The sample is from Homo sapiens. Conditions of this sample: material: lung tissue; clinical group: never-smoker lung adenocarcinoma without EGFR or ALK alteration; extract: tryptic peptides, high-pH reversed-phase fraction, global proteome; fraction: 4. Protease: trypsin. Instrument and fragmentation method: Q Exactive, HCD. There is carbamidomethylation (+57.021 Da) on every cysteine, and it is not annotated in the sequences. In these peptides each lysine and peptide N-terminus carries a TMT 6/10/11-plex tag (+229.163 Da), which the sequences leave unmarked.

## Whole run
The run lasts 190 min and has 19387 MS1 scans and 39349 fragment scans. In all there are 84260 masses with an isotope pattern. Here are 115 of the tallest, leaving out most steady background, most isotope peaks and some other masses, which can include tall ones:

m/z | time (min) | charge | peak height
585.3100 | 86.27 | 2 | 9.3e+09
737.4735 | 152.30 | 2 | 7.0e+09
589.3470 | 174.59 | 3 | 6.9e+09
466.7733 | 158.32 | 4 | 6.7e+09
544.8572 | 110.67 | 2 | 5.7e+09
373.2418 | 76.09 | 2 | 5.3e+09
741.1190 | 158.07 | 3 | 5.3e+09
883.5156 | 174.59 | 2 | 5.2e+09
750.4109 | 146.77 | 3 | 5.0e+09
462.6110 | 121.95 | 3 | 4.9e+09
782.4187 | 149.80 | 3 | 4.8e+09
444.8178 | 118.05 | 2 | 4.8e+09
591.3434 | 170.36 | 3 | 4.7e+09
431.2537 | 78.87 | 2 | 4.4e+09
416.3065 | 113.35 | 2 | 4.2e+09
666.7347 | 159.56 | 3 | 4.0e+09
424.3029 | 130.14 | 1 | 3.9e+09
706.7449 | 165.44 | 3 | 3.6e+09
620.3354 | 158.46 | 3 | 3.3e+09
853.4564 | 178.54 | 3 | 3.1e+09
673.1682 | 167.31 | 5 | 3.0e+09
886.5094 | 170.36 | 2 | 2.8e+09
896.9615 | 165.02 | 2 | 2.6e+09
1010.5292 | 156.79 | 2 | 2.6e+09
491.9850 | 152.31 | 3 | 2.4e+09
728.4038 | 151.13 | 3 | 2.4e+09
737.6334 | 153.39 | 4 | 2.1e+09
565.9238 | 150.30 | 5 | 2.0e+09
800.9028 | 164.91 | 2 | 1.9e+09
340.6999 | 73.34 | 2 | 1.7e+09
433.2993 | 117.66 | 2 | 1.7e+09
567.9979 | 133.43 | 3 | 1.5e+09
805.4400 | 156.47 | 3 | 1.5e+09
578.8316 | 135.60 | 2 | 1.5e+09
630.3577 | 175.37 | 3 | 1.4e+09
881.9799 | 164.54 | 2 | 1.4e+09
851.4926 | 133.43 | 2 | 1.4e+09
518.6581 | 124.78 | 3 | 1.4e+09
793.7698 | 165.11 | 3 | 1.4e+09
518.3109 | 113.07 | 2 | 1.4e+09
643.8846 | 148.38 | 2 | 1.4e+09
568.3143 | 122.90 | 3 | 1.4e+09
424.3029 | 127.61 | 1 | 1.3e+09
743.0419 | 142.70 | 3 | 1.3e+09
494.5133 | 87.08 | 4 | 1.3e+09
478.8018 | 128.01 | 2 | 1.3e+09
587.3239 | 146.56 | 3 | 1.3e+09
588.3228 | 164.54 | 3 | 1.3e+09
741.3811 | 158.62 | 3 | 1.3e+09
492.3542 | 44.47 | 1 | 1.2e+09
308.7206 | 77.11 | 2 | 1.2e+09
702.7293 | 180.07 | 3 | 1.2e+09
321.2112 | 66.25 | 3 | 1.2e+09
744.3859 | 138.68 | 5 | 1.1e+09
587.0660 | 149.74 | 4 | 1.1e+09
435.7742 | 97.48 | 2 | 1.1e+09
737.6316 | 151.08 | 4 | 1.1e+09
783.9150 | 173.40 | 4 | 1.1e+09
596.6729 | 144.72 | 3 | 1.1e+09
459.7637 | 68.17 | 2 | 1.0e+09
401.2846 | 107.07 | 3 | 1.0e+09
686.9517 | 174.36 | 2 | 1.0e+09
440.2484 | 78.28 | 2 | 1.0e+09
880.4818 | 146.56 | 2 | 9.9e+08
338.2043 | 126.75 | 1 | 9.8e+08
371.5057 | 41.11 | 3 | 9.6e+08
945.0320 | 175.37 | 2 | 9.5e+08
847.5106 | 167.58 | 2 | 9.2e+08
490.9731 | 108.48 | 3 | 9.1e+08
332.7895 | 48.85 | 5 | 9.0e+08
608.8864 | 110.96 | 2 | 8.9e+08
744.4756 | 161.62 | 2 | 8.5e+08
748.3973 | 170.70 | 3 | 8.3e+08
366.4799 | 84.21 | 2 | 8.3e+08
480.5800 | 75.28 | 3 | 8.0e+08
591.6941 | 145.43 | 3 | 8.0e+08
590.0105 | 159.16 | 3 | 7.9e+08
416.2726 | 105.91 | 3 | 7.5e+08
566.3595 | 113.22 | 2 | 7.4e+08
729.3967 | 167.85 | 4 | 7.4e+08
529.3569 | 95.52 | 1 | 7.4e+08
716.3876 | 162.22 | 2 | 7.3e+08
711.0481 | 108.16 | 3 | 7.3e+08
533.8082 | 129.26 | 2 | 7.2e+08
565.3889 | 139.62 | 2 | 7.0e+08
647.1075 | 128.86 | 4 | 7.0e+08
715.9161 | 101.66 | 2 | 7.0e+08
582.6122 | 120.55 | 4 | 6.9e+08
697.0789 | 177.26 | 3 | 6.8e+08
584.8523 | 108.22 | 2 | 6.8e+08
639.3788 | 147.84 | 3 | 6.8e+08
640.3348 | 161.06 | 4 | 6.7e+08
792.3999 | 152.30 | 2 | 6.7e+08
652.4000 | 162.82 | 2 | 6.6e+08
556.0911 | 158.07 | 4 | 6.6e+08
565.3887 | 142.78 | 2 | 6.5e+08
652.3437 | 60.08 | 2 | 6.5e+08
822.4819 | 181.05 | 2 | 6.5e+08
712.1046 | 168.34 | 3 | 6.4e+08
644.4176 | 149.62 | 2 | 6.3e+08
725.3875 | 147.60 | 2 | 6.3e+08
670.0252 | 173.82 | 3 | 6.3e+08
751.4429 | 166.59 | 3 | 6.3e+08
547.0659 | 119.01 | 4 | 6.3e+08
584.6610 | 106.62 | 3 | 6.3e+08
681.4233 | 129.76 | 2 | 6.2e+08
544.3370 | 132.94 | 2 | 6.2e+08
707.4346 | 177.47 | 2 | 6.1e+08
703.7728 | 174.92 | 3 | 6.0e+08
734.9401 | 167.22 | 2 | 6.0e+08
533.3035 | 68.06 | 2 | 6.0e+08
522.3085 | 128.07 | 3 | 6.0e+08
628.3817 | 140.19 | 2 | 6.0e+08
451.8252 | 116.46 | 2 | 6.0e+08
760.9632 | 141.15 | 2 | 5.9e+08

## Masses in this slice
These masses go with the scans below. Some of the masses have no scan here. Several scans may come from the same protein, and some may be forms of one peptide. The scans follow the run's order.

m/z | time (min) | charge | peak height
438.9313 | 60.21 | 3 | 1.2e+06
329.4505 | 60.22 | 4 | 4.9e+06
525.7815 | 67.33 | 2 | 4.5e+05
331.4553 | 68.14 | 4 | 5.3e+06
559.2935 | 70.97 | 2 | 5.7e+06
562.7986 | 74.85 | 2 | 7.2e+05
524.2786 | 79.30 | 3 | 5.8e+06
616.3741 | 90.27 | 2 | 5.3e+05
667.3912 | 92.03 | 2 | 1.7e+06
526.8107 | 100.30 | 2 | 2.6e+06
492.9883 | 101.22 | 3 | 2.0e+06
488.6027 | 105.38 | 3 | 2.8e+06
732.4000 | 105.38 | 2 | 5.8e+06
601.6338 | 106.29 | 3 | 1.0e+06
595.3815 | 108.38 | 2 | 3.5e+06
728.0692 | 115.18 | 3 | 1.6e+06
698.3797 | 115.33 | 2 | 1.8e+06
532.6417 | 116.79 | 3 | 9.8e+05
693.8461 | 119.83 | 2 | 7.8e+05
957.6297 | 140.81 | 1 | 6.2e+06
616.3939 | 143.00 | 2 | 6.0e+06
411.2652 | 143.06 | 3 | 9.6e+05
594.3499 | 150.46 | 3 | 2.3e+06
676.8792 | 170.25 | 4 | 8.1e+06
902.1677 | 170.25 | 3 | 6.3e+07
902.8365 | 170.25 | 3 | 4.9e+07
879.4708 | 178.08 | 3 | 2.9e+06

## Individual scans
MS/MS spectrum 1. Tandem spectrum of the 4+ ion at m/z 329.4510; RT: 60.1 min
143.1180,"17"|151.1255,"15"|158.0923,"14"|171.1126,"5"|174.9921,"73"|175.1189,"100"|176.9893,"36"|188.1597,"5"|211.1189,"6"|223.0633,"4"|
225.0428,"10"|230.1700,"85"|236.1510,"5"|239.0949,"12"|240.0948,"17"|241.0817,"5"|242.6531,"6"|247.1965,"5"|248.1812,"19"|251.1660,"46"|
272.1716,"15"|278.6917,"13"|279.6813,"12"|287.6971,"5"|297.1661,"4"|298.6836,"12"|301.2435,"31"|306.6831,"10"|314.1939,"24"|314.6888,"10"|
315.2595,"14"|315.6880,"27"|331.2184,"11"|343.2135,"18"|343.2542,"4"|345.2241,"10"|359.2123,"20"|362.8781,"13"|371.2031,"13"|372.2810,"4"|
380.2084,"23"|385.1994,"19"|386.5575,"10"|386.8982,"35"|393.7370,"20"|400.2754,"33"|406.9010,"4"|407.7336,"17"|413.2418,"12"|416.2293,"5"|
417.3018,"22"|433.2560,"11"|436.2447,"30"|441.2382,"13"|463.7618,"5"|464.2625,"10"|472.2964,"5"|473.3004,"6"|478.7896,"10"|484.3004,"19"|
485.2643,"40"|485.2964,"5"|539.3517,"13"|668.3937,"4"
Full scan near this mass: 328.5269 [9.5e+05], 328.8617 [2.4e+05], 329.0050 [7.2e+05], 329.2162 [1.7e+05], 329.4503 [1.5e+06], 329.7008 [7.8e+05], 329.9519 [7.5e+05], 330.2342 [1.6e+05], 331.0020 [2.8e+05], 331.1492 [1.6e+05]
Peptide candidates:
  VAREEGLRR - 0.99
From: Mitochondrial dicarboxylate carrier (SLC25A10, Q9UBX3)
What each peak is:
143.1180 → int GL-CO
158.0923 → y1-NH3
171.1126 → int GL
175.1189 → y1
230.1700 → intact tag
242.6531 → y4-NH3(2+)
251.1660 → y4(2+)
278.6917 → b3(2+)
301.2435 → a1
306.6831 → y5-H2O(2+)
314.1939 → y2-NH3
315.6880 → y5(2+)
331.2184 → y2
343.2135 → b4(2+)
371.2031 → y6-H2O(2+)
372.2810 → a2
380.2084 → y6(2+)
400.2754 → b2
407.7336 → b5(2+)
436.2447 → b6(2+)
484.3004 → y4-NH3
485.2643 → y8-NH3(2+)
539.3517 → b3-NH3
668.3937 → b4-NH3

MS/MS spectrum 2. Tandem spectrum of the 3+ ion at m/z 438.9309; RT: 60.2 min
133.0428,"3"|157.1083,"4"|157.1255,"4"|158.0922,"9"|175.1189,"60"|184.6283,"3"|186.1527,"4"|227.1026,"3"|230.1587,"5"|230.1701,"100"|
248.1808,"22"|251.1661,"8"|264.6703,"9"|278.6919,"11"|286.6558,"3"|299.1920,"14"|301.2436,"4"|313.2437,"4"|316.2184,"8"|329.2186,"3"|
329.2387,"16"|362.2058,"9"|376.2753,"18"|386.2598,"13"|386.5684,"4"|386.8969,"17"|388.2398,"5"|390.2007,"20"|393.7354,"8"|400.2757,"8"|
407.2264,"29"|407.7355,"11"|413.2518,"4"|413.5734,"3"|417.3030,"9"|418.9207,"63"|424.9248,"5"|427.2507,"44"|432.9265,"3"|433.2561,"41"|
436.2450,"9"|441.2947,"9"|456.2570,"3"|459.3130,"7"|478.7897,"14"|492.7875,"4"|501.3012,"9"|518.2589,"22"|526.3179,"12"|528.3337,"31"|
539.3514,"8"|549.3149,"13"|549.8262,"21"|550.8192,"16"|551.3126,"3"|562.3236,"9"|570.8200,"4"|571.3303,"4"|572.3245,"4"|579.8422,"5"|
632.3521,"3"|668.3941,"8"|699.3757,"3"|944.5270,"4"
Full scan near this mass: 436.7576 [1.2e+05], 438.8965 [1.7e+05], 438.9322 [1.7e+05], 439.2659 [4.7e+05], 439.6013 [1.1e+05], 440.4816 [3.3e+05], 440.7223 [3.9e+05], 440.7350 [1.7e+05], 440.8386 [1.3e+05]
The same neutral mass as scan 1, at another charge and at about the same time. Recurring here: that scan's b2, b3(2+), b5(2+), b6(2+), y1 and y4(2+).
Peptide candidates:
  VAREEGLRR - 0.99
From: Mitochondrial dicarboxylate carrier (SLC25A10, Q9UBX3)
What each peak is:
157.1083 → y1-H2O
158.0922 → y1-NH3
175.1189 → y1
230.1701 → intact tag
251.1661 → y4(2+)
278.6919 → b3(2+)
301.2436 → a1
329.2387 → b1
400.2757 → b2
407.7355 → b5(2+)
432.9265 → prec-H2O(3+)
433.2561 → prec-NH3(3+)
436.2450 → b6(2+)
456.2570 → int EGLR
492.7875 → b7(2+)
539.3514 → b3-NH3
562.3236 → b8-NH3(2+)
668.3941 → b4-NH3

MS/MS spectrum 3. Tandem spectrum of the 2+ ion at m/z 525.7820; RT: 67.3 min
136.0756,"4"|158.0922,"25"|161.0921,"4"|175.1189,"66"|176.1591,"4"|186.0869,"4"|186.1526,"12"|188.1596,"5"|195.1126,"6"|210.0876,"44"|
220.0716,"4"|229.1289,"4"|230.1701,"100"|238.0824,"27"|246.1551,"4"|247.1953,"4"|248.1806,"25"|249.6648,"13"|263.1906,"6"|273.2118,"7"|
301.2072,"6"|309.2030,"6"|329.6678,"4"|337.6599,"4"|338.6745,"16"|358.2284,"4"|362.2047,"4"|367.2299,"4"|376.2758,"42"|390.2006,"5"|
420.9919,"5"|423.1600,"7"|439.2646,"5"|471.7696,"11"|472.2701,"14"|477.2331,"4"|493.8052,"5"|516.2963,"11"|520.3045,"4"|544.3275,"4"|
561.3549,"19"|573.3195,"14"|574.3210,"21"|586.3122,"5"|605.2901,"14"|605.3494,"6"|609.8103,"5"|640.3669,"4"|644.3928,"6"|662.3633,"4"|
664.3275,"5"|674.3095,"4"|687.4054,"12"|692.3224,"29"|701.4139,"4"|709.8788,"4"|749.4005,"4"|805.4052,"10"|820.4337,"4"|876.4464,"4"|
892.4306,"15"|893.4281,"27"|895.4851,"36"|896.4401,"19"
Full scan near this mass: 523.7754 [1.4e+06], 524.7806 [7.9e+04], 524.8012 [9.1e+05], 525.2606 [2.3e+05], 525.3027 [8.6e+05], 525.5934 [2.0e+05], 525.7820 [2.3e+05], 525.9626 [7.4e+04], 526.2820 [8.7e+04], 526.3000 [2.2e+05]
Peptide candidates:
  CSQSLAR - 0.99
From: Neurogenic locus notch homolog protein 3 (NOTCH3, Q9UM47)
What each peak is:
158.0922 → y1-NH3
175.1189 → y1
229.1289 → y2-NH3
230.1701 → intact tag
246.1551 → y2
362.2047 → a1
390.2006 → b1
477.2331 → b2
605.2901 → b3
664.3275 → a4
674.3095 → b4-H2O
692.3224 → b4
805.4052 → b5
876.4464 → b6

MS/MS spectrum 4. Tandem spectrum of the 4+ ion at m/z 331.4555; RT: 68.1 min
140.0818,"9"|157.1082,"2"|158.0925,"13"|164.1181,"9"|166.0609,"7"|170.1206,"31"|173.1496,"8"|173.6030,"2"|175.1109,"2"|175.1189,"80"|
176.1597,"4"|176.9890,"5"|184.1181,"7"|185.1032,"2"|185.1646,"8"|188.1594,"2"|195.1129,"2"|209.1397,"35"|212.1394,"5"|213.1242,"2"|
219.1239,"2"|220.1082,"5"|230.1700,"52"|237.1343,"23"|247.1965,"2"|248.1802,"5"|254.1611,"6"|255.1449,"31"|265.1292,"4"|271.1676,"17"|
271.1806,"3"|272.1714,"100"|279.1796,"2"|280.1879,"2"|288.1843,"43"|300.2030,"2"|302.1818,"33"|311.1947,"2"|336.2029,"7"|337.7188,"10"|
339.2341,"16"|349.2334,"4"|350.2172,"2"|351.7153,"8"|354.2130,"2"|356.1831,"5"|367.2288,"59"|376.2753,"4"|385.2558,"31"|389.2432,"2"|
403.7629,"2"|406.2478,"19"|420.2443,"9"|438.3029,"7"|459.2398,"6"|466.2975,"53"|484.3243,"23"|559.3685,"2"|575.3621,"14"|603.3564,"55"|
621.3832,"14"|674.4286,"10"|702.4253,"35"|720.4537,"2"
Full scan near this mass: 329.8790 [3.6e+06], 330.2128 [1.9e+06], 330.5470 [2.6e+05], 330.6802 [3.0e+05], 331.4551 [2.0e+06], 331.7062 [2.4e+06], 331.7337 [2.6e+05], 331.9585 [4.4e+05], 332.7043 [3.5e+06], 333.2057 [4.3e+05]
Peptide candidates:
  HVHVHVLPR - 0.99
From: Bis(5'-adenosyl)-triphosphatase (FHIT, P49789)
What each peak is:
157.1082 → y1-H2O
158.0925 → y1-NH3
175.1189 → y1
184.1181 → b1(2+)
209.1397 → int VH-CO
230.1700 → intact tag
237.1343 → int VH
254.1611 → y2-H2O
255.1449 → y2-NH3
272.1714 → y2
302.1818 → b3(2+)
311.1947 → y5(2+)
336.2029 → int VHV
339.2341 → a1
350.2172 → int HVL
351.7153 → b4(2+)
367.2288 → b1
385.2558 → y3
420.2443 → b5(2+)
438.3029 → a2
466.2975 → b2
484.3243 → y4
575.3621 → a3
603.3564 → b3
621.3832 → y5
674.4286 → a4
702.4253 → b4
720.4537 → y6

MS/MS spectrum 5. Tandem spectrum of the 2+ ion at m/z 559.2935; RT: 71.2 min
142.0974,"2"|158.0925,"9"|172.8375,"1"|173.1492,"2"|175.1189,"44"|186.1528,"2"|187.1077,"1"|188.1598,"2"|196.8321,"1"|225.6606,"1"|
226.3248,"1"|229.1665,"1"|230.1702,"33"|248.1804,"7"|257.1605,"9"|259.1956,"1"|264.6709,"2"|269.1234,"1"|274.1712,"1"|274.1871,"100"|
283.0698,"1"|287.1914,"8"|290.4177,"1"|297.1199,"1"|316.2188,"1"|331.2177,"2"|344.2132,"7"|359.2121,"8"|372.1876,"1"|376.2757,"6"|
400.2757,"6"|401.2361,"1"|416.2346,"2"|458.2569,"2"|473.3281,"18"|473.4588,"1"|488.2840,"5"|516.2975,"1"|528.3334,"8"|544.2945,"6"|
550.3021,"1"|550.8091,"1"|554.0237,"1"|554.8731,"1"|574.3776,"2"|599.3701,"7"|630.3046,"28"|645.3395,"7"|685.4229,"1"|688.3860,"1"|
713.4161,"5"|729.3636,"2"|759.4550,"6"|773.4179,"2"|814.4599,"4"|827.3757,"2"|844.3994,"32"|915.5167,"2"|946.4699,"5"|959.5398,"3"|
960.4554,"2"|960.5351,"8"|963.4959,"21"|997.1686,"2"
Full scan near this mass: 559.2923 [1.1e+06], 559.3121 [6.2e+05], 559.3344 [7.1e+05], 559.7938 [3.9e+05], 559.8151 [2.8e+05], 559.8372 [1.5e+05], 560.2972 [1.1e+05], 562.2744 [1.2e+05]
Peptide candidates:
  NGGGDVDVR - 0.99
From: Interferon-induced 35 kDa protein (IFI35, P80217)
What each peak is:
158.0925 → y1-NH3
175.1189 → y1
230.1702 → intact tag
257.1605 → y2-NH3
274.1871 → y2
316.2188 → a1
344.2132 → b1
372.1876 → y3-NH3
401.2361 → b2
458.2569 → b3
488.2840 → y4
630.3046 → b5
827.3757 → b7-NH3
844.3994 → b7

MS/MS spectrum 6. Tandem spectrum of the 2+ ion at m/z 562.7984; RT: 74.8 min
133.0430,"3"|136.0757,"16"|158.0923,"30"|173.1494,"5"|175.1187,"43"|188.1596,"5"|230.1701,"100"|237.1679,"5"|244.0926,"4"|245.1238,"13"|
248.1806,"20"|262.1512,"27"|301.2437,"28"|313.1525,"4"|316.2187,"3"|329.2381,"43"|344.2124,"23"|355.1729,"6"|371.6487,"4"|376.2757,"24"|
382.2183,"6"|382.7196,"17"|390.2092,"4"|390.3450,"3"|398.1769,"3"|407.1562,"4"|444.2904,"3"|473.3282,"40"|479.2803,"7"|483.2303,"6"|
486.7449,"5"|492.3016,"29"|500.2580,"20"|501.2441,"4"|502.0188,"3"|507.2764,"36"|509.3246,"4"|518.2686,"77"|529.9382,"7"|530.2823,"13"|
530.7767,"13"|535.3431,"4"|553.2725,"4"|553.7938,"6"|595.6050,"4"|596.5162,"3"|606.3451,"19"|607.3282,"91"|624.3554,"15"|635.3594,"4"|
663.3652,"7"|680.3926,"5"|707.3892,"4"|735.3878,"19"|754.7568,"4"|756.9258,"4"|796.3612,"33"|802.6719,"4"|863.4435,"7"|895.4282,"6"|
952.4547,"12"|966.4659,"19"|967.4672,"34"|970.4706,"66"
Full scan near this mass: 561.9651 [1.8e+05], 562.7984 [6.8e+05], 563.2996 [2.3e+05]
Peptide candidates:
  VYDQQSR - 0.99
From: Transformer-2 protein homolog beta (TRA2B, P62995)
What each peak is:
136.0757 → Imm-Y
158.0923 → y1-NH3
175.1187 → y1
230.1701 → intact tag
244.0926 → int DQ
245.1238 → y2-NH3
262.1512 → y2
301.2437 → a1
329.2381 → b1
390.2092 → y3
407.1562 → int YDQ
492.3016 → b2
500.2580 → y4-H2O
501.2441 → y4-NH3
518.2686 → y4
553.7938 → prec-H2O(2+)
607.3282 → b3
707.3892 → a4
735.3878 → b4
796.3612 → y6
863.4435 → b5

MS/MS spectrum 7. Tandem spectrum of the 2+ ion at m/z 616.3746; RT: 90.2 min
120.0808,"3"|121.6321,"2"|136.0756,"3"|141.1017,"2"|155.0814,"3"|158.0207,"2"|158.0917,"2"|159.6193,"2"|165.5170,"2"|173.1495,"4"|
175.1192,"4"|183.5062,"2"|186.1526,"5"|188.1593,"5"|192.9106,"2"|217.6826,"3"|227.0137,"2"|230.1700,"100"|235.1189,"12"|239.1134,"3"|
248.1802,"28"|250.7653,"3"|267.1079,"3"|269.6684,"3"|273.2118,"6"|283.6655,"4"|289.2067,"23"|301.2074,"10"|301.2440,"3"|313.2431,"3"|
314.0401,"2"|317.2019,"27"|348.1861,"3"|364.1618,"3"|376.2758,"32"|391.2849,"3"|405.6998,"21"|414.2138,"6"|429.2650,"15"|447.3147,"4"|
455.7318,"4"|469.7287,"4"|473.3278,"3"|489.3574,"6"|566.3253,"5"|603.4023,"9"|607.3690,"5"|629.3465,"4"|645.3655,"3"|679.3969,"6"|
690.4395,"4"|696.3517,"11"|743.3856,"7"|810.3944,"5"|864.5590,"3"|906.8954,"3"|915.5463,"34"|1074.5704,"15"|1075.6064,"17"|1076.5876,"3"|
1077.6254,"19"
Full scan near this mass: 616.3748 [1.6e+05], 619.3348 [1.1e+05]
Peptide candidates:
  SPGASNLK - 0.70
From: Nuclear factor NF-kappa-B p100 subunit (NFKB2, Q00653), if the peptide is right
What each peak is:
230.1700 → intact tag
289.2067 → a1
317.2019 → b1
376.2758 → y1
489.3574 → y2
603.4023 → y3
607.3690 → prec-H2O(2+)
629.3465 → b5
690.4395 → y4
743.3856 → b6
915.5463 → y7

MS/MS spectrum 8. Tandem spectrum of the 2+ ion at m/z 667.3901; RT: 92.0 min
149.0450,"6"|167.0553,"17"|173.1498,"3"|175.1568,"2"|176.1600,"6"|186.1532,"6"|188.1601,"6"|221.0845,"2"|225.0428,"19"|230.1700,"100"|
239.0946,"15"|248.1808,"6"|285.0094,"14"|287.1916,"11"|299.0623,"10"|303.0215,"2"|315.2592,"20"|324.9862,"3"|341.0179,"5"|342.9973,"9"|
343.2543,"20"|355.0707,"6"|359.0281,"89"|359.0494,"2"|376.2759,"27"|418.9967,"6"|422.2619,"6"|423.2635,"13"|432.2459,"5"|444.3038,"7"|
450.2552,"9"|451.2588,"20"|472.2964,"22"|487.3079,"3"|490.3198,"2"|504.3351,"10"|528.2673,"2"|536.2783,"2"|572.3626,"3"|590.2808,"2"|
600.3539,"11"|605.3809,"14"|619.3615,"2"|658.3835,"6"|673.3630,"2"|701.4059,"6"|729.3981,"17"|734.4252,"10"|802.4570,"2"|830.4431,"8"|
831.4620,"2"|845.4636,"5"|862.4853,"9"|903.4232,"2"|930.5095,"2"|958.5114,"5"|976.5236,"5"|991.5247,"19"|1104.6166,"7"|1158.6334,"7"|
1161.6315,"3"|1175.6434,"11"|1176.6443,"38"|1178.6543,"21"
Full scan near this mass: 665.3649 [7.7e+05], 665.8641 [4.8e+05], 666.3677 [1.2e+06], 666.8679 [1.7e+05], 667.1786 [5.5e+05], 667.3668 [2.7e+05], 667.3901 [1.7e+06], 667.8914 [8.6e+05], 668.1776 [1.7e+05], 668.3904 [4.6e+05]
Peptide candidates:
  IEQETQK - 0.99
From: Rho-associated protein kinase 2 (ROCK2, O75116)
What each peak is:
230.1700 → intact tag
315.2592 → a1
343.2543 → b1
376.2759 → y1
444.3038 → a2
472.2964 → b2
487.3079 → y2-NH3
504.3351 → y2
572.3626 → a3
600.3539 → b3
605.3809 → y3
658.3835 → prec-H2O(2+)
701.4059 → a4
729.3981 → b4
734.4252 → y4
830.4431 → b5
845.4636 → y5-NH3
862.4853 → y5
930.5095 → a6
958.5114 → b6
991.5247 → y6

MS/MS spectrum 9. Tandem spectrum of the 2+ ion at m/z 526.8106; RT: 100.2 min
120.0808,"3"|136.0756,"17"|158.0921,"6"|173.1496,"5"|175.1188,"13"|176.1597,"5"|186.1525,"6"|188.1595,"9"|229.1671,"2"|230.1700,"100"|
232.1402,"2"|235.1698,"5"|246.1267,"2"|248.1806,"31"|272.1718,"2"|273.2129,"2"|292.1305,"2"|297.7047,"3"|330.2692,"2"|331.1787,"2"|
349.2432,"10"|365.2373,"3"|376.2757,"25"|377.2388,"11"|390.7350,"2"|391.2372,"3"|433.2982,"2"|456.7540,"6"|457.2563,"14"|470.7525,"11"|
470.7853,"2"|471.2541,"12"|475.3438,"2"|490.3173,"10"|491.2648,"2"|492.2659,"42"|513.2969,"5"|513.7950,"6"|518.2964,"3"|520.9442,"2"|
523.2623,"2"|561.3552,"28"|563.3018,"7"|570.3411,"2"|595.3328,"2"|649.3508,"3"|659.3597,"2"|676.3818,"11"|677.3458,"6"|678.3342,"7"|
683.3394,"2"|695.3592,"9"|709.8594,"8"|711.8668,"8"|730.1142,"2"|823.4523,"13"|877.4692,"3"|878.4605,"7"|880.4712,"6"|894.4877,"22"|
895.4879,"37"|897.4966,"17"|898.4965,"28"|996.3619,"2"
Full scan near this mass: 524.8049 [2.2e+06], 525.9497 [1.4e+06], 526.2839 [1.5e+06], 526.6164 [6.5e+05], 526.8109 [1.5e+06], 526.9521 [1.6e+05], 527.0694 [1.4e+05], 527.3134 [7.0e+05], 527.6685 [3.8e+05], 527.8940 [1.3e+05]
Peptide candidates:
  FLAPYGR - 0.90
From: GTP-binding protein 8 (GTPBP8, Q8N3Z3)
What each peak is:
120.0808 → Imm-F
136.0756 → Imm-Y
158.0921 → y1-NH3
175.1188 → y1
230.1700 → intact tag
232.1402 → y2
349.2432 → a1
377.2388 → b1
490.3173 → b2
492.2659 → y4
518.2964 → prec-NH3(2+)
561.3552 → b3
563.3018 → y5
659.3597 → y6-NH3
676.3818 → y6

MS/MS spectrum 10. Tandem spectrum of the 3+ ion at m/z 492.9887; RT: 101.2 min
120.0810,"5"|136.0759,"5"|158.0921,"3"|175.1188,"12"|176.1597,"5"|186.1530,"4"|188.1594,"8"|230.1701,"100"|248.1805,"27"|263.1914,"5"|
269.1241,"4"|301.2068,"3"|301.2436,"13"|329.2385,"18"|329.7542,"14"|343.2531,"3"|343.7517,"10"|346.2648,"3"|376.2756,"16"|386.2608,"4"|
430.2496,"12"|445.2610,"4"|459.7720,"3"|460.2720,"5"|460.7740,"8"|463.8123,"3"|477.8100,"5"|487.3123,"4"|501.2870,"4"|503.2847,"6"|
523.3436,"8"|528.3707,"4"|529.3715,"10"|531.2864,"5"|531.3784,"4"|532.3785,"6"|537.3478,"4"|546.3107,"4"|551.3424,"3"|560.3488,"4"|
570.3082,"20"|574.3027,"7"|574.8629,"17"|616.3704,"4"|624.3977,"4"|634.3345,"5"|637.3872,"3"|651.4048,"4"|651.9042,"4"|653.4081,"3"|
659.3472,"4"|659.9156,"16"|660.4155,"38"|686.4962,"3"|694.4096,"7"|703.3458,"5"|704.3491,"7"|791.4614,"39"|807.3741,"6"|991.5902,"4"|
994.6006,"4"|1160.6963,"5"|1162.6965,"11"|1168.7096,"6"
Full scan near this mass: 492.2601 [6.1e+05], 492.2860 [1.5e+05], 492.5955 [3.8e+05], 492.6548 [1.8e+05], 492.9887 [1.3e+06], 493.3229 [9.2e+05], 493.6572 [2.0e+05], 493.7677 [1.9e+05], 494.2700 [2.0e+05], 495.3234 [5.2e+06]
Peptide candidates:
  VKPGNFK - 0.99
From: Pleckstrin homology domain-containing family A member 1 (PLEKHA1, Q9HB21)
What each peak is:
120.0810 → Imm-F
230.1701 → intact tag
269.1241 → int PGN
301.2436 → a1
329.2385 → b1
343.7517 → b2(2+)
376.2756 → y1
477.8100 → b5(2+)
487.3123 → prec-NH3(3+)
523.3436 → y2
551.3424 → b6(2+)
574.8629 → y6(2+)
637.3872 → y3
686.4962 → b2
694.4096 → y4
791.4614 → y5

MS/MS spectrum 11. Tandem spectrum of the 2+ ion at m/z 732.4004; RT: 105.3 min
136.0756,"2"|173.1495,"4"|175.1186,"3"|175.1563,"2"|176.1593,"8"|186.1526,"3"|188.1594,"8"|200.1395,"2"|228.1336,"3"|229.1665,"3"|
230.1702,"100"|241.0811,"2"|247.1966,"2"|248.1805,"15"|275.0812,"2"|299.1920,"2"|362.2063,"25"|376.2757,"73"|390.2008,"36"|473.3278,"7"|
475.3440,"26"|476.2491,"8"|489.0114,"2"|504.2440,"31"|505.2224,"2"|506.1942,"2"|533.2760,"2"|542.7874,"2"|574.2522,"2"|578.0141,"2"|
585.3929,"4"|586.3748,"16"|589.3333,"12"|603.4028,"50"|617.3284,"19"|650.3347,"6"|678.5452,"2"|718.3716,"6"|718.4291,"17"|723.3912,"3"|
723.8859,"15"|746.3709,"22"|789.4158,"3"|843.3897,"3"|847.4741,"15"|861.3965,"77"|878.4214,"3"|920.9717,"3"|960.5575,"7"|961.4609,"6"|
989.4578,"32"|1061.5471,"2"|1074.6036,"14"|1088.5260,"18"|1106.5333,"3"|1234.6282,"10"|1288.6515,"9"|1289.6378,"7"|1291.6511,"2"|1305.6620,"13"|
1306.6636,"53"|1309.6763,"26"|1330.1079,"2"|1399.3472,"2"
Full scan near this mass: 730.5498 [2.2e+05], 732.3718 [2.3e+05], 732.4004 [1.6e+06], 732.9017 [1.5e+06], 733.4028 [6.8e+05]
Peptide candidates:
  CNLEDQVK - 0.99
From: Transport and Golgi organization protein 1 homolog (MIA3, Q5JRA6)
What each peak is:
200.1395 → int NL-CO
228.1336 → int NL
230.1702 → intact tag
362.2063 → a1
376.2757 → y1
390.2008 → b1
475.3440 → y2
476.2491 → a2
504.2440 → b2
585.3929 → y3-H2O
586.3748 → y3-NH3
589.3333 → a3
603.4028 → y3
617.3284 → b3
718.3716 → a4
718.4291 → y4
723.3912 → prec-H2O(2+)
723.8859 → prec-NH3(2+)
746.3709 → b4
843.3897 → b5-H2O
847.4741 → y5
861.3965 → b5
960.5575 → y6
961.4609 → a6
989.4578 → b6
1074.6036 → y7
1088.5260 → b7

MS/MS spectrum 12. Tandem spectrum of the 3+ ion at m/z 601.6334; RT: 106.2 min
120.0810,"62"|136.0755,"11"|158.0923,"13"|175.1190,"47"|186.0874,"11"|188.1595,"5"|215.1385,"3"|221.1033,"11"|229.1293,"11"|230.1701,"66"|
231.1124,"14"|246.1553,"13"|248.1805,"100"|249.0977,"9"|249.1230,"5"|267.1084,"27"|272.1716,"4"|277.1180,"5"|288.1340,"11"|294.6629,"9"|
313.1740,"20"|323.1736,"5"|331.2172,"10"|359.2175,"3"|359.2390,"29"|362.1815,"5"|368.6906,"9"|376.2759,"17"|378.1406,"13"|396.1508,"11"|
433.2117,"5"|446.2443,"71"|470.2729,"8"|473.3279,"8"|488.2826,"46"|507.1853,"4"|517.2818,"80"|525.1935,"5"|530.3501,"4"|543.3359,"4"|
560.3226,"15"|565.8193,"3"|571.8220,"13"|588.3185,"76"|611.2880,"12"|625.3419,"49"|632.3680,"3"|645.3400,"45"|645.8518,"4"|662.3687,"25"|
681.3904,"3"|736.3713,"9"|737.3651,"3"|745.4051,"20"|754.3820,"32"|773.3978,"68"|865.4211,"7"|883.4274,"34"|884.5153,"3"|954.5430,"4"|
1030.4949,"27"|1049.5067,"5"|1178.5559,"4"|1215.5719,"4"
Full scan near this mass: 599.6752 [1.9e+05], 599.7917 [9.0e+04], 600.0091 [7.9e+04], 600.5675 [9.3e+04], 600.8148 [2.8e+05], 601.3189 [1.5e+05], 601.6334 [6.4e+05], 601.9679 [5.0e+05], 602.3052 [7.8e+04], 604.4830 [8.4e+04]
Peptide candidates:
  TDAAGQFEEHELAR - 0.99
From: Intermembrane lipid transfer protein VPS13D (VPS13D, Q5THJ4)
What each peak is:
120.0810 → Imm-F
158.0923 → y1-NH3
175.1190 → y1
186.0874 → int GQ
229.1293 → y2-NH3
230.1701 → intact tag
246.1553 → y2
249.0977 → int EH-H2O
249.1230 → int FE-CO
267.1084 → int EH
277.1180 → int FE
313.1740 → y5(2+)
331.2172 → b1
359.2390 → y3
368.6906 → y6-H2O(2+)
378.1406 → int EEH-H2O
396.1508 → int EEH
433.2117 → y7-H2O(2+)
446.2443 → b2
470.2729 → y4-H2O
488.2826 → y4
517.2818 → b3
525.1935 → int EEHE
560.3226 → a4
588.3185 → b4
625.3419 → y5
645.3400 → b5
736.3713 → y6-H2O
745.4051 → a6
754.3820 → y6
773.3978 → b6
865.4211 → y7-H2O
883.4274 → y7
1030.4949 → y8
1049.5067 → b8
1178.5559 → b9
1215.5719 → y10

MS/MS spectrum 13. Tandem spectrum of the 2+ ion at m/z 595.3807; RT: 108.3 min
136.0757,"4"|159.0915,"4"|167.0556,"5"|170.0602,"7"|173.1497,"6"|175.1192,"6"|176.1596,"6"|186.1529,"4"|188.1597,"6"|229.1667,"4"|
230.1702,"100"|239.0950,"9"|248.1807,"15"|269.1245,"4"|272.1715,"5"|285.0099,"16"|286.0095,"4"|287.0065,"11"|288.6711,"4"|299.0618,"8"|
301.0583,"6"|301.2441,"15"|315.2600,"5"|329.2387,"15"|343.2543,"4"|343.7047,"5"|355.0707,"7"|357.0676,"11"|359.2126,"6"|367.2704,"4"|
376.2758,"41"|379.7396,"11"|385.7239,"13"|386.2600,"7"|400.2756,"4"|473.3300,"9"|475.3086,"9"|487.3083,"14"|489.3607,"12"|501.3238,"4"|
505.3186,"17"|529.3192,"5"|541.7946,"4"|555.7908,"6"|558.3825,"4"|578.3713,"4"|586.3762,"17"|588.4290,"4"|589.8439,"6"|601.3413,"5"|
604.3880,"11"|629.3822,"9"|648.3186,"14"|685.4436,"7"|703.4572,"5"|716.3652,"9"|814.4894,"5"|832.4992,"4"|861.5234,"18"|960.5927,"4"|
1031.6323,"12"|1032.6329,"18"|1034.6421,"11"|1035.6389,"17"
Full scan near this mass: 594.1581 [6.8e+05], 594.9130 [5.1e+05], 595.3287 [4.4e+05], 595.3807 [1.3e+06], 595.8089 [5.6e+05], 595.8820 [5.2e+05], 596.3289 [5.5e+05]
Peptide candidates:
  VGTVVEK - 0.99
From: Bis(5'-adenosyl)-triphosphatase (FHIT, P49789)
What each peak is:
230.1702 → intact tag
301.2441 → a1
329.2387 → b1
376.2758 → y1
386.2600 → b2
487.3083 → b3
505.3186 → y2
558.3825 → a4
586.3762 → b4
604.3880 → y3
685.4436 → b5
703.4572 → y4
814.4894 → b6
861.5234 → y6

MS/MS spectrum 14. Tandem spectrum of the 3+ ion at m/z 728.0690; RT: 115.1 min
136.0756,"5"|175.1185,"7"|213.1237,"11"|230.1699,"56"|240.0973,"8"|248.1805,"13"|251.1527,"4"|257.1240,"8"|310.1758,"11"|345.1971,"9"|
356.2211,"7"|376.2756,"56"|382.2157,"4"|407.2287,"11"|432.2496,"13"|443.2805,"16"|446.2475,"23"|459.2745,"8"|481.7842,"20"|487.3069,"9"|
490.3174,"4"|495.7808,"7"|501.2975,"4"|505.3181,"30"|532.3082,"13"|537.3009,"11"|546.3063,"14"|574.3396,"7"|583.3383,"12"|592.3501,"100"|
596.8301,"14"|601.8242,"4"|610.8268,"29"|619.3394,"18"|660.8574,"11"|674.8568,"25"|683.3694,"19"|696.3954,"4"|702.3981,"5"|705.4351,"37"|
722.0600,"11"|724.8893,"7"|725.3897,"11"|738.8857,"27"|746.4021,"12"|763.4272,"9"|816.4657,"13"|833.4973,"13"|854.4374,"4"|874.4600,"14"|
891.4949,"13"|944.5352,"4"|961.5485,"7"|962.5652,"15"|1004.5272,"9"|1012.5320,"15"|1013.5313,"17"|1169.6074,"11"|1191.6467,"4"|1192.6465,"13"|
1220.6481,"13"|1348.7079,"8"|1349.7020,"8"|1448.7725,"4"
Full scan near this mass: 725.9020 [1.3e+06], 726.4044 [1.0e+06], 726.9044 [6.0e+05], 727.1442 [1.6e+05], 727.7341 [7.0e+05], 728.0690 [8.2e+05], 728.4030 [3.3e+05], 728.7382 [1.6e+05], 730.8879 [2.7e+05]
Peptide candidates:
  DRVYQVTEQQISEK isolated at M+1 - 0.99
From: Transport and Golgi organization protein 1 homolog (MIA3, Q5JRA6)
What each peak is:
136.0756 → Imm-Y
230.1699 → intact tag
251.1527 → b2(2+)
257.1240 → int QQ
345.1971 → b1
376.2756 → y1
382.2157 → b4(2+)
446.2475 → b5(2+)
487.3069 → y2-H2O
495.7808 → b6(2+)
501.2975 → b2
505.3181 → y2
537.3009 → b7-H2O(2+)
546.3063 → b7(2+)
574.3396 → y3-H2O
583.3383 → b3-NH3
592.3501 → y3
601.8242 → b8-H2O(2+)
610.8268 → b8(2+)
674.8568 → b9(2+)
705.4351 → y4
722.0600 → prec-NH3(3+)
738.8857 → b10(2+)
746.4021 → b4-NH3
763.4272 → b4
816.4657 → y5-NH3
833.4973 → y5
874.4600 → b5-NH3
891.4949 → b5
961.5485 → y6
1191.6467 → y8
1192.6465 → a8
1220.6481 → b8
1348.7079 → b9
1349.7020 → b9+i

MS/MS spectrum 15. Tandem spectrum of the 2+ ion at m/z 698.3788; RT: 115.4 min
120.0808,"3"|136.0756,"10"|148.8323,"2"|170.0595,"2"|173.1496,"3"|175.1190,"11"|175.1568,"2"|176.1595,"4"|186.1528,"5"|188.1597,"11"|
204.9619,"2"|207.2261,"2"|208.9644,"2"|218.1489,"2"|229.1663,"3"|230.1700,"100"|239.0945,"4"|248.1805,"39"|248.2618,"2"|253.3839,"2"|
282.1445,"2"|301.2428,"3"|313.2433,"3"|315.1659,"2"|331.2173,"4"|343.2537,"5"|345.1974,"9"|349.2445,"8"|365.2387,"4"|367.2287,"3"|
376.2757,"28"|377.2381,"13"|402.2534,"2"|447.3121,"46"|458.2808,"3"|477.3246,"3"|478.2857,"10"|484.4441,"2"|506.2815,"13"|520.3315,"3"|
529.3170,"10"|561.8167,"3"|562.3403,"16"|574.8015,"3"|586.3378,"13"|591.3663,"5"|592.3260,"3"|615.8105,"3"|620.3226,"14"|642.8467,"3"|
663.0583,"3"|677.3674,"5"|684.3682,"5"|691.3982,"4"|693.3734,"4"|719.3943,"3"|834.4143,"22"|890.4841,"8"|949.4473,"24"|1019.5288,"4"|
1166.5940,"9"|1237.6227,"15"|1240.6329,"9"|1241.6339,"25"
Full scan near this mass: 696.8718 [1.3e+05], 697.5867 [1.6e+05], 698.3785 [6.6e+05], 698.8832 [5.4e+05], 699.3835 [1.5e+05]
Peptide candidates:
  FENVDDAK - 0.99
From: Transformer-2 protein homolog beta (TRA2B, P62995)
What each peak is:
120.0808 → Imm-F
230.1700 → intact tag
349.2445 → a1
376.2757 → y1
377.2381 → b1
447.3121 → y2
478.2857 → a2
506.2815 → b2
562.3403 → y3
592.3260 → a3
620.3226 → b3
677.3674 → y4
691.3982 → a4
719.3943 → b4
834.4143 → b5
890.4841 → y6
949.4473 → b6
1019.5288 → y7

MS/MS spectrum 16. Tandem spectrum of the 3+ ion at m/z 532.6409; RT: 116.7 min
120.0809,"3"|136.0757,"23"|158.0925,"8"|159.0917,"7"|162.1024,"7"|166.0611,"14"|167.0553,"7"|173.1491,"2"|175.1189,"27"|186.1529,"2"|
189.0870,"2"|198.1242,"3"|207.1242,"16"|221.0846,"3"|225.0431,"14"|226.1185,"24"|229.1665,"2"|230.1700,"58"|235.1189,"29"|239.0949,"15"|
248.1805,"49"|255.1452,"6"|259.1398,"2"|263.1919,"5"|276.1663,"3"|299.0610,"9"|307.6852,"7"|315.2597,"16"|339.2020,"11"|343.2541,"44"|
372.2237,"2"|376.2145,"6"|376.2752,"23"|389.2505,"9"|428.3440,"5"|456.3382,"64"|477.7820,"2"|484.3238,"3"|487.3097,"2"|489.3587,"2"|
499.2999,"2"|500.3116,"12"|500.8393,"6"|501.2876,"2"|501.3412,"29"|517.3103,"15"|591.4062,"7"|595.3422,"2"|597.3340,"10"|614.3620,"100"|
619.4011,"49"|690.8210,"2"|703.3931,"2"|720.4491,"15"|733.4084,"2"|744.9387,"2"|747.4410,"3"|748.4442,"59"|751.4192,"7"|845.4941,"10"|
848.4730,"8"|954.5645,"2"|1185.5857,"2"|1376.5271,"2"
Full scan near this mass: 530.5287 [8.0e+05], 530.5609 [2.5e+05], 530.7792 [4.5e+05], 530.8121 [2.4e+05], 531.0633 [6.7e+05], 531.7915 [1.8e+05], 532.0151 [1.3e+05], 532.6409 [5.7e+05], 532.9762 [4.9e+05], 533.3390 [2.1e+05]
Peptide candidates:
  IIYEPHPQLTR - 0.99
From: Autophagy-related protein 2 homolog B (ATG2B, Q96BY7)
What each peak is:
136.0757 → Imm-Y
158.0925 → y1-NH3
175.1189 → y1
198.1242 → int PQ-CO
207.1242 → int PH-CO
226.1185 → int PQ
230.1700 → intact tag
235.1189 → int PH
259.1398 → y2-NH3
276.1663 → y2
307.6852 → y5(2+)
315.2597 → a1
339.2020 → int PQL
343.2541 → b1
372.2237 → y3-NH3
376.2145 → y6(2+)
389.2505 → y3
428.3440 → a2
456.3382 → b2
499.2999 → y4-H2O
517.3103 → y4
591.4062 → a3
597.3340 → y5-NH3
614.3620 → y5
619.4011 → b3
720.4491 → a4
733.4084 → y6-H2O
748.4442 → b4
751.4192 → y6
845.4941 → b5
848.4730 → y7

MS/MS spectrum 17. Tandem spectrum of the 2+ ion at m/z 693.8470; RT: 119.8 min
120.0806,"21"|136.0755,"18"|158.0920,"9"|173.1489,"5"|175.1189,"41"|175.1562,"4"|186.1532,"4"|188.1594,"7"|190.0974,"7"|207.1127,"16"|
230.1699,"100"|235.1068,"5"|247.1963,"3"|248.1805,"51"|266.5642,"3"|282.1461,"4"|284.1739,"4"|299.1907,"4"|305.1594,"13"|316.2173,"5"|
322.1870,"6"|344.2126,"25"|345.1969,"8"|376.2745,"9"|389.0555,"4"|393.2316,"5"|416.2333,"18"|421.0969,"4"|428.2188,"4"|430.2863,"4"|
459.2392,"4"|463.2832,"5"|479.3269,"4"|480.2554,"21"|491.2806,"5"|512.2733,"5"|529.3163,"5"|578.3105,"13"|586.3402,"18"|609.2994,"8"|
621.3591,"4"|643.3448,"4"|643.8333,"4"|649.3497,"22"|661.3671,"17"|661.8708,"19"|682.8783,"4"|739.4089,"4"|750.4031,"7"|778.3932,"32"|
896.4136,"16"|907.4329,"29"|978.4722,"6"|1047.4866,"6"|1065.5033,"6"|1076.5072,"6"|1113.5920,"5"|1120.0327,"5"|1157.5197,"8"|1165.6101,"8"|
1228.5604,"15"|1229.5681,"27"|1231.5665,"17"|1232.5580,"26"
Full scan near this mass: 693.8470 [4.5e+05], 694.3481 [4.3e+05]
Peptide candidates:
  NFSAEEASFR - 0.99
From: Autophagy-related protein 2 homolog B (ATG2B, Q96BY7)
What each peak is:
120.0806 → Imm-F
158.0920 → y1-NH3
175.1189 → y1
230.1699 → intact tag
305.1594 → y2-NH3
316.2173 → a1
322.1870 → y2
344.2126 → b1
463.2832 → a2
480.2554 → y4
491.2806 → b2
578.3105 → b3
609.2994 → y5
621.3591 → a4
649.3497 → b4
778.3932 → b5
896.4136 → y8
907.4329 → b6
978.4722 → b7
1047.4866 → b8-H2O
1065.5033 → b8

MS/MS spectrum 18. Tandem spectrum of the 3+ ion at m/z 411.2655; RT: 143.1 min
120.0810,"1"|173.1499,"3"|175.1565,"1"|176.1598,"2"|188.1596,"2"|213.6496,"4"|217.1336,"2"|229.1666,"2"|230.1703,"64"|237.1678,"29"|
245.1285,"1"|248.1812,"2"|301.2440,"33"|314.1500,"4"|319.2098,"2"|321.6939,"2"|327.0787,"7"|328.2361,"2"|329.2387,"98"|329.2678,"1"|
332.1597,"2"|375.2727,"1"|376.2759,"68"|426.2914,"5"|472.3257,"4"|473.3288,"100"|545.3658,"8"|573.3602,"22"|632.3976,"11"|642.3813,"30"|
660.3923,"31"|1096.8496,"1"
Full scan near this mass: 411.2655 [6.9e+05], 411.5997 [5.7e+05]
Peptide candidates:
  VPFSVPK - 0.99
From: Interferon-induced 35 kDa protein (IFI35, P80217)
What each peak is:
120.0810 → Imm-F
217.1336 → int PF-CO
230.1703 → intact tag
237.1678 → y2(2+)
245.1285 → int PF
301.2440 → a1
314.1500 → int PFS-H2O
329.2387 → b1
332.1597 → int PFS
376.2759 → y1
426.2914 → b2
473.3288 → y2
545.3658 → a3
573.3602 → b3
632.3976 → a4
642.3813 → b4-H2O
660.3923 → b4

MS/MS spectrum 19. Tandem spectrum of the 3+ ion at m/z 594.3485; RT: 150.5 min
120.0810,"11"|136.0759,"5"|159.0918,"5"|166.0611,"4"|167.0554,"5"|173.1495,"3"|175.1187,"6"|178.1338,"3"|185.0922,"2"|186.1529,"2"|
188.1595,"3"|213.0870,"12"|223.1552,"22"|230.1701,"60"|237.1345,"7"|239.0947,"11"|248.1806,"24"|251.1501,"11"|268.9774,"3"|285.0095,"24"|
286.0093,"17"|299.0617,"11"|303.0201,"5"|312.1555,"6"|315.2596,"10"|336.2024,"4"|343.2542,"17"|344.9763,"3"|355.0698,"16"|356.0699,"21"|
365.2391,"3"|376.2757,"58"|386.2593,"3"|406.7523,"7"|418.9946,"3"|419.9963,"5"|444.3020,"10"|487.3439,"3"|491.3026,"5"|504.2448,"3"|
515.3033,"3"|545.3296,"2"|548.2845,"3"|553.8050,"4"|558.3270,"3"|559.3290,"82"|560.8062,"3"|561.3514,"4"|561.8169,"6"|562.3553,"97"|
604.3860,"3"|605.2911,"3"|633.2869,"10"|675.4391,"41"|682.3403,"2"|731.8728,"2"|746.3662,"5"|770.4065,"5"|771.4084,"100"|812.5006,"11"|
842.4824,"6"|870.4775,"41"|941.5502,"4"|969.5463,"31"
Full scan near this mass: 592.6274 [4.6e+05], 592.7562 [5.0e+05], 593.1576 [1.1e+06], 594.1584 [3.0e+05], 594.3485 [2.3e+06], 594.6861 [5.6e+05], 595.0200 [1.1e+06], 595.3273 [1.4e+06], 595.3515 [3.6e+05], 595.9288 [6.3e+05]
Peptide candidates:
  ITDPDVVHIWK - 0.99
From: Plexin-C1 (PLXNC1, O60486)
What each peak is:
159.0918 → Imm-W
185.0922 → int DP-CO
213.0870 → int DP
223.1552 → int HI-CO
230.1701 → intact tag
237.1345 → int VH
251.1501 → int HI
312.1555 → int PDV
315.2596 → a1
336.2024 → int VVH
343.2542 → b1
376.2757 → y1
406.7523 → y4(2+)
444.3020 → b2
545.3296 → y2-NH3
548.2845 → int PDVVH
553.8050 → b8(2+)
559.3290 → b3
562.3553 → y2
675.4391 → y3
771.4084 → b5
812.5006 → y4
842.4824 → a6
870.4775 → b6
941.5502 → a7
969.5463 → b7

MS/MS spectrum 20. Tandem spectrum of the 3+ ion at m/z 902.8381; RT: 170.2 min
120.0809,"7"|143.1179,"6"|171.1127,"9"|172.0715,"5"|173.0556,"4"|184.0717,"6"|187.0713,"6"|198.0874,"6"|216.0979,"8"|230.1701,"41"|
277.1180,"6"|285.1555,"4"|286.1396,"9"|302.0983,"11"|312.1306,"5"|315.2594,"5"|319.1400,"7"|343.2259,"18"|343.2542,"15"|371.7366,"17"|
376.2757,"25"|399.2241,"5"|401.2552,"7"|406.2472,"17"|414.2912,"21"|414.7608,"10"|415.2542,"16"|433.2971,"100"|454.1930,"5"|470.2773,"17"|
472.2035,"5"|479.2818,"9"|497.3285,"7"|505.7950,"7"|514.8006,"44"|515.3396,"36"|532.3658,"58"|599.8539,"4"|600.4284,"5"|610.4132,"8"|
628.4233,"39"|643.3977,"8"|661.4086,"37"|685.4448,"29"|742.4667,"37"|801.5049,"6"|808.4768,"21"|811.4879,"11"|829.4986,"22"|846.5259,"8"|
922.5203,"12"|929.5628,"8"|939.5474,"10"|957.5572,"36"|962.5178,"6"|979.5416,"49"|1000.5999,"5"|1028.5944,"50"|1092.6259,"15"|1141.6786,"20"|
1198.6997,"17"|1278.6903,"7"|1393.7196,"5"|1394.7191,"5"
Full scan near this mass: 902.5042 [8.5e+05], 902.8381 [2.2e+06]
Peptide candidates:
  LATLGGSQALGLDGEIGNFEVGK isolated at M+2 - 0.99
From: Guanine deaminase (GDA, Q9Y2T3)
What each peak is:
120.0809 → Imm-F
143.1179 → int LG-CO
171.1127 → int LG
172.0715 → int GN
173.0556 → int DG
187.0713 → int GE
198.0874 → int SQ-H2O
216.0979 → int SQ
230.1701 → intact tag
277.1180 → int FE
285.1555 → int IGN
286.1396 → int GLD
302.0983 → int DGE
315.2594 → a1
319.1400 → int GNF
343.2542 → b1
376.2757 → y1
399.2241 → int LGLD
414.2912 → b2
433.2971 → y2
497.3285 → b3-H2O
515.3396 → b3
532.3658 → y3
600.4284 → a4
610.4132 → b4-H2O
628.4233 → b4
643.3977 → y4-H2O
661.4086 → y4
685.4448 → b5
742.4667 → b6
801.5049 → a7
808.4768 → y5
811.4879 → b7-H2O
829.4986 → b7
922.5203 → y6
929.5628 → a8
939.5474 → b8-H2O
957.5572 → b8
962.5178 → y7-NH3
979.5416 → y7
1000.5999 → a9
1028.5944 → b9
1092.6259 → y8
1141.6786 → b10
1198.6997 → b11
1278.6903 → y10
1393.7196 → y11
1394.7191 → y11+i

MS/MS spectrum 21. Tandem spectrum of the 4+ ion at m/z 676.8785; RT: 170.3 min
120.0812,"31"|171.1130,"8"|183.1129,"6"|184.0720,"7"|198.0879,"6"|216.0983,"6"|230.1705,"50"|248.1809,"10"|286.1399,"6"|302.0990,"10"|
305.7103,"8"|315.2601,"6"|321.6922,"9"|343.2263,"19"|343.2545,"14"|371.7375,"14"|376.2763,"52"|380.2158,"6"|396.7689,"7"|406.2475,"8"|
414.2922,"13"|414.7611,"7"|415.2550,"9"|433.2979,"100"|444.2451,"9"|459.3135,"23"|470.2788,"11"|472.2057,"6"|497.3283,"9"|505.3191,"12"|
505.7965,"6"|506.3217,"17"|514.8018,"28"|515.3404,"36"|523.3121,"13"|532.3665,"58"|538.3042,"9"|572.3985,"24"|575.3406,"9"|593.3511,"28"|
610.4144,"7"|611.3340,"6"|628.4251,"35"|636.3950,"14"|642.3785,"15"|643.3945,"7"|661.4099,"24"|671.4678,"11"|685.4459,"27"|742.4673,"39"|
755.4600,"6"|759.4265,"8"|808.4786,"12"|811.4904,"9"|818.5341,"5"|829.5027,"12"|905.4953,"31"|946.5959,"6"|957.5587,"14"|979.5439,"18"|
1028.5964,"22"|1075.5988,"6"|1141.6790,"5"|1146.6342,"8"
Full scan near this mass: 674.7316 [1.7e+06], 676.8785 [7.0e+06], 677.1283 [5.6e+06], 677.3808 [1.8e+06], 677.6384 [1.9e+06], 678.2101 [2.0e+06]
Peptide candidates:
  LATLGGSQALGLDGEIGNFEVGK - 0.99
From: Guanine deaminase (GDA, Q9Y2T3)
What each peak is:
120.0812 → Imm-F
171.1130 → int LG
198.0879 → int SQ-H2O
216.0983 → int SQ
230.1705 → intact tag
286.1399 → int GLD
302.0990 → int DGE
315.2601 → a1
343.2545 → b1
376.2763 → y1
414.2922 → b2
433.2979 → y2
497.3283 → b3-H2O
515.3404 → b3
532.3665 → y3
538.3042 → y8-NH3(2+)
610.4144 → b4-H2O
611.3340 → y9(2+)
628.4251 → b4
643.3945 → y4-H2O
661.4099 → y4
685.4459 → b5
742.4673 → b6
808.4786 → y5
811.4904 → b7-H2O
829.5027 → b7
905.4953 → y6-NH3
957.5587 → b8
979.5439 → y7
1028.5964 → b9
1075.5988 → y8-NH3
1141.6790 → b10

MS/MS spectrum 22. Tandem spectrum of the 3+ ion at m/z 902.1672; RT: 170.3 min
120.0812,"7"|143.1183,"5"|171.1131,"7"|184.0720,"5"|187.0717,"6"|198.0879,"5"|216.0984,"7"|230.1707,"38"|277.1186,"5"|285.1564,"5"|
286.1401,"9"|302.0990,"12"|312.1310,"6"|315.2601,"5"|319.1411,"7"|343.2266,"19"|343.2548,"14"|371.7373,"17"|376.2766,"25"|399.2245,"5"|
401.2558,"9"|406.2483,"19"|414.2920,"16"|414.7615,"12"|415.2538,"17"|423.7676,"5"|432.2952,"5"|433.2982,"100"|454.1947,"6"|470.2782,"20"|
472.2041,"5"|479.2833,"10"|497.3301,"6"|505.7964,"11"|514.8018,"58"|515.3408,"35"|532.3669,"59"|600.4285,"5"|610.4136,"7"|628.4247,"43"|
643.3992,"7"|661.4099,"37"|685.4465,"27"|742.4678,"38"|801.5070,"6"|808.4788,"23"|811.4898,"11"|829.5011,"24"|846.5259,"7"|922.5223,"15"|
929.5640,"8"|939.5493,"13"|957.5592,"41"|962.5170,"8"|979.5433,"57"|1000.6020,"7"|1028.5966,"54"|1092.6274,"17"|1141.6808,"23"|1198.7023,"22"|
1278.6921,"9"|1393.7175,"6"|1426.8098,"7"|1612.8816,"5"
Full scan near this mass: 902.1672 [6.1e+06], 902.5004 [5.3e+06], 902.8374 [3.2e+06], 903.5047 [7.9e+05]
Same neutral mass as scan 21, in a different charge state and at about the same time. The peaks in common include that scan's b9, b10, y1, y2, y3, y4, y5 and y7.
Peptide candidates:
  LATLGGSQALGLDGEIGNFEVGK - 0.99
From: Guanine deaminase (GDA, Q9Y2T3)
What each peak is:
120.0812 → Imm-F
143.1183 → int LG-CO
171.1131 → int LG
187.0717 → int GE
198.0879 → int SQ-H2O
216.0984 → int SQ
230.1707 → intact tag
277.1186 → int FE
285.1564 → int IGN
286.1401 → int GLD
302.0990 → int DGE
315.2601 → a1
319.1411 → int GNF
343.2548 → b1
376.2766 → y1
399.2245 → int LGLD
414.2920 → b2
433.2982 → y2
497.3301 → b3-H2O
515.3408 → b3
532.3669 → y3
600.4285 → a4
610.4136 → b4-H2O
628.4247 → b4
643.3992 → y4-H2O
661.4099 → y4
685.4465 → b5
742.4678 → b6
801.5070 → a7
808.4788 → y5
811.4898 → b7-H2O
829.5011 → b7
922.5223 → y6
929.5640 → a8
939.5493 → b8-H2O
957.5592 → b8
962.5170 → y7-NH3
979.5433 → y7
1000.6020 → a9
1028.5966 → b9
1092.6274 → y8
1141.6808 → b10
1198.7023 → b11
1278.6921 → y10
1393.7175 → y11
1426.8098 → b13
1612.8816 → b15

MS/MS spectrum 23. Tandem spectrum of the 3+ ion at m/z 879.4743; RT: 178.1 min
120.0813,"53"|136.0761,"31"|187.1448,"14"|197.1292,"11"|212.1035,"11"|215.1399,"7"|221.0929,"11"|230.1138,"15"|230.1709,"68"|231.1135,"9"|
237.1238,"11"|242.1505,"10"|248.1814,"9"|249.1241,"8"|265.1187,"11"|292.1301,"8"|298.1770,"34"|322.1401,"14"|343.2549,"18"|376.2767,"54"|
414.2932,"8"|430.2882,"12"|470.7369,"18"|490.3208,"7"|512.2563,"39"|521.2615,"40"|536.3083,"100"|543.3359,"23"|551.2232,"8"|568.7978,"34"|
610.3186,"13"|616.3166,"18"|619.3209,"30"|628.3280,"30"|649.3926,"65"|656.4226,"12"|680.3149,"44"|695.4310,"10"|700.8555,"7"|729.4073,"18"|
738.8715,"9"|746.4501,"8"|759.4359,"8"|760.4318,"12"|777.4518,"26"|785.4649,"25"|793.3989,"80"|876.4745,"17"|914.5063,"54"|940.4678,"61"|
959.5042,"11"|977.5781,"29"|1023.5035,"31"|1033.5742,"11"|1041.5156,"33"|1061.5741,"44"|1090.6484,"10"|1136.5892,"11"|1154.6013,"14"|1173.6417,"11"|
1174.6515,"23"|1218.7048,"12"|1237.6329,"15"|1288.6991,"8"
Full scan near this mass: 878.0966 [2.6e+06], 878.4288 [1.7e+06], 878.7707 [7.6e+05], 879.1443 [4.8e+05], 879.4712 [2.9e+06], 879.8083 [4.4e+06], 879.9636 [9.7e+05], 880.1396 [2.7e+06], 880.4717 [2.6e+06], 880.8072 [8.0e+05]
Peptide candidates:
  M(+15.99)SSELFTLTYGALVTQLCK - 0.99
From: Trafficking protein particle complex subunit 3 (TRAPPC3, O43617)
What each peak is:
120.0813 → Imm-F
136.0761 → Imm-Y
187.1448 → int TL-CO
197.1292 → int TL-H2O
212.1035 → int TQ-H2O
215.1399 → int TL
221.0929 → int YG
230.1138 → int TQ
230.1709 → intact tag
231.1135 → int FT-H2O
237.1238 → int TY-CO
242.1505 → int QL
249.1241 → int FT
265.1187 → int TY
292.1301 → int YGA
322.1401 → int TYG
376.2767 → y1
536.3083 → y2
616.3166 → b4-CH4SO
649.3926 → y3
680.3149 → b4
759.4359 → y4-H2O
760.4318 → y4-NH3
777.4518 → y4
793.3989 → b5
876.4745 → b6-CH4SO
940.4678 → b6
1023.5035 → b7-H2O
1041.5156 → b7
1090.6484 → y7
1136.5892 → b8-H2O
1154.6013 → b8
1218.7048 → y9
1237.6329 → b9-H2O

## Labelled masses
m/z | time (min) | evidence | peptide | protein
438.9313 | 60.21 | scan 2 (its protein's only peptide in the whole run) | VAREEGLRR | SLC25A10 (rests on one peptide)
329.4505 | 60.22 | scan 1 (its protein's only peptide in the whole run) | VAREEGLRR | SLC25A10 (rests on one peptide)
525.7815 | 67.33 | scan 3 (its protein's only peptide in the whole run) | CSQSLAR | NOTCH3 (rests on one peptide)
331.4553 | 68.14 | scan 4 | HVHVHVLPR | FHIT
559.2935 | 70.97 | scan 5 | NGGGDVDVR | IFI35
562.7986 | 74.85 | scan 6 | VYDQQSR | TRA2B
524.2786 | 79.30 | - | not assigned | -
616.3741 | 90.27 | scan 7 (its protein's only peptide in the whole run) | SPGASNLK (uncertain) | NFKB2, if the peptide is right (rests on one peptide)
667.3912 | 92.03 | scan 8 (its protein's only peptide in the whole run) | IEQETQK | ROCK2 (rests on one peptide)
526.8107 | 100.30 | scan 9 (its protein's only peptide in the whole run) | FLAPYGR | GTPBP8 (rests on one peptide)
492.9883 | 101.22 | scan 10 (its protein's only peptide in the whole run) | VKPGNFK | PLEKHA1 (rests on one peptide)
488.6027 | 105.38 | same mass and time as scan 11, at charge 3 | CNLEDQVK | MIA3
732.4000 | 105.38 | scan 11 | CNLEDQVK | MIA3
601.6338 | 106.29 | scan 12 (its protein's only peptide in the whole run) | TDAAGQFEEHELAR | VPS13D (rests on one peptide)
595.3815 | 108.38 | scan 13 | VGTVVEK | FHIT
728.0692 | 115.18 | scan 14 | DRVYQVTEQQISEK isolated at M+1 | MIA3
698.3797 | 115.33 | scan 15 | FENVDDAK | TRA2B
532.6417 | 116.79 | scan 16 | IIYEPHPQLTR | ATG2B
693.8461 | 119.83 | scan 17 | NFSAEEASFR | ATG2B
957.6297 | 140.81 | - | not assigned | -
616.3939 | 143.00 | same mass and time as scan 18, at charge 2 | VPFSVPK | IFI35
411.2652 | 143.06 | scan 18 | VPFSVPK | IFI35
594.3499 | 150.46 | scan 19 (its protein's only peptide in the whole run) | ITDPDVVHIWK | PLXNC1 (rests on one peptide)
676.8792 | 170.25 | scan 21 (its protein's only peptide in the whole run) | LATLGGSQALGLDGEIGNFEVGK | GDA (rests on one peptide)
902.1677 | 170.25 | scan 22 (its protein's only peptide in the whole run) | LATLGGSQALGLDGEIGNFEVGK | GDA (rests on one peptide)
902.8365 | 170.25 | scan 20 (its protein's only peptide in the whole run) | LATLGGSQALGLDGEIGNFEVGK isolated at M+2 | GDA (rests on one peptide)
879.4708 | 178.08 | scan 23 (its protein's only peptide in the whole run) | M(+15.99)SSELFTLTYGALVTQLCK | TRAPPC3 (rests on one peptide)

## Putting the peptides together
- Scans 4 and 13: 2 peptides of Bis(5'-adenosyl)-triphosphatase (FHIT, P49789). These scans cover residues 65-71 and 94-102 of its 147 residues.
- Scans 5 and 18: 2 peptides of Interferon-induced 35 kDa protein (IFI35, P80217). These scans cover residues 41-47 and 164-172 of its 286 residues.
- Scans 6 and 15: 2 peptides of Transformer-2 protein homolog beta (TRA2B, P62995). These scans cover residues 150-156 and 166-173 of its 288 residues.
- Scans 11 and 14: 2 peptides of Transport and Golgi organization protein 1 homolog (MIA3, Q5JRA6). These scans cover residues 1206-1219 and 1486-1493 of its 1907 residues.
- Scans 16 and 17: 2 peptides of Autophagy-related protein 2 homolog B (ATG2B, Q96BY7). These scans cover residues 262-272 and 1793-1802 of its 2078 residues.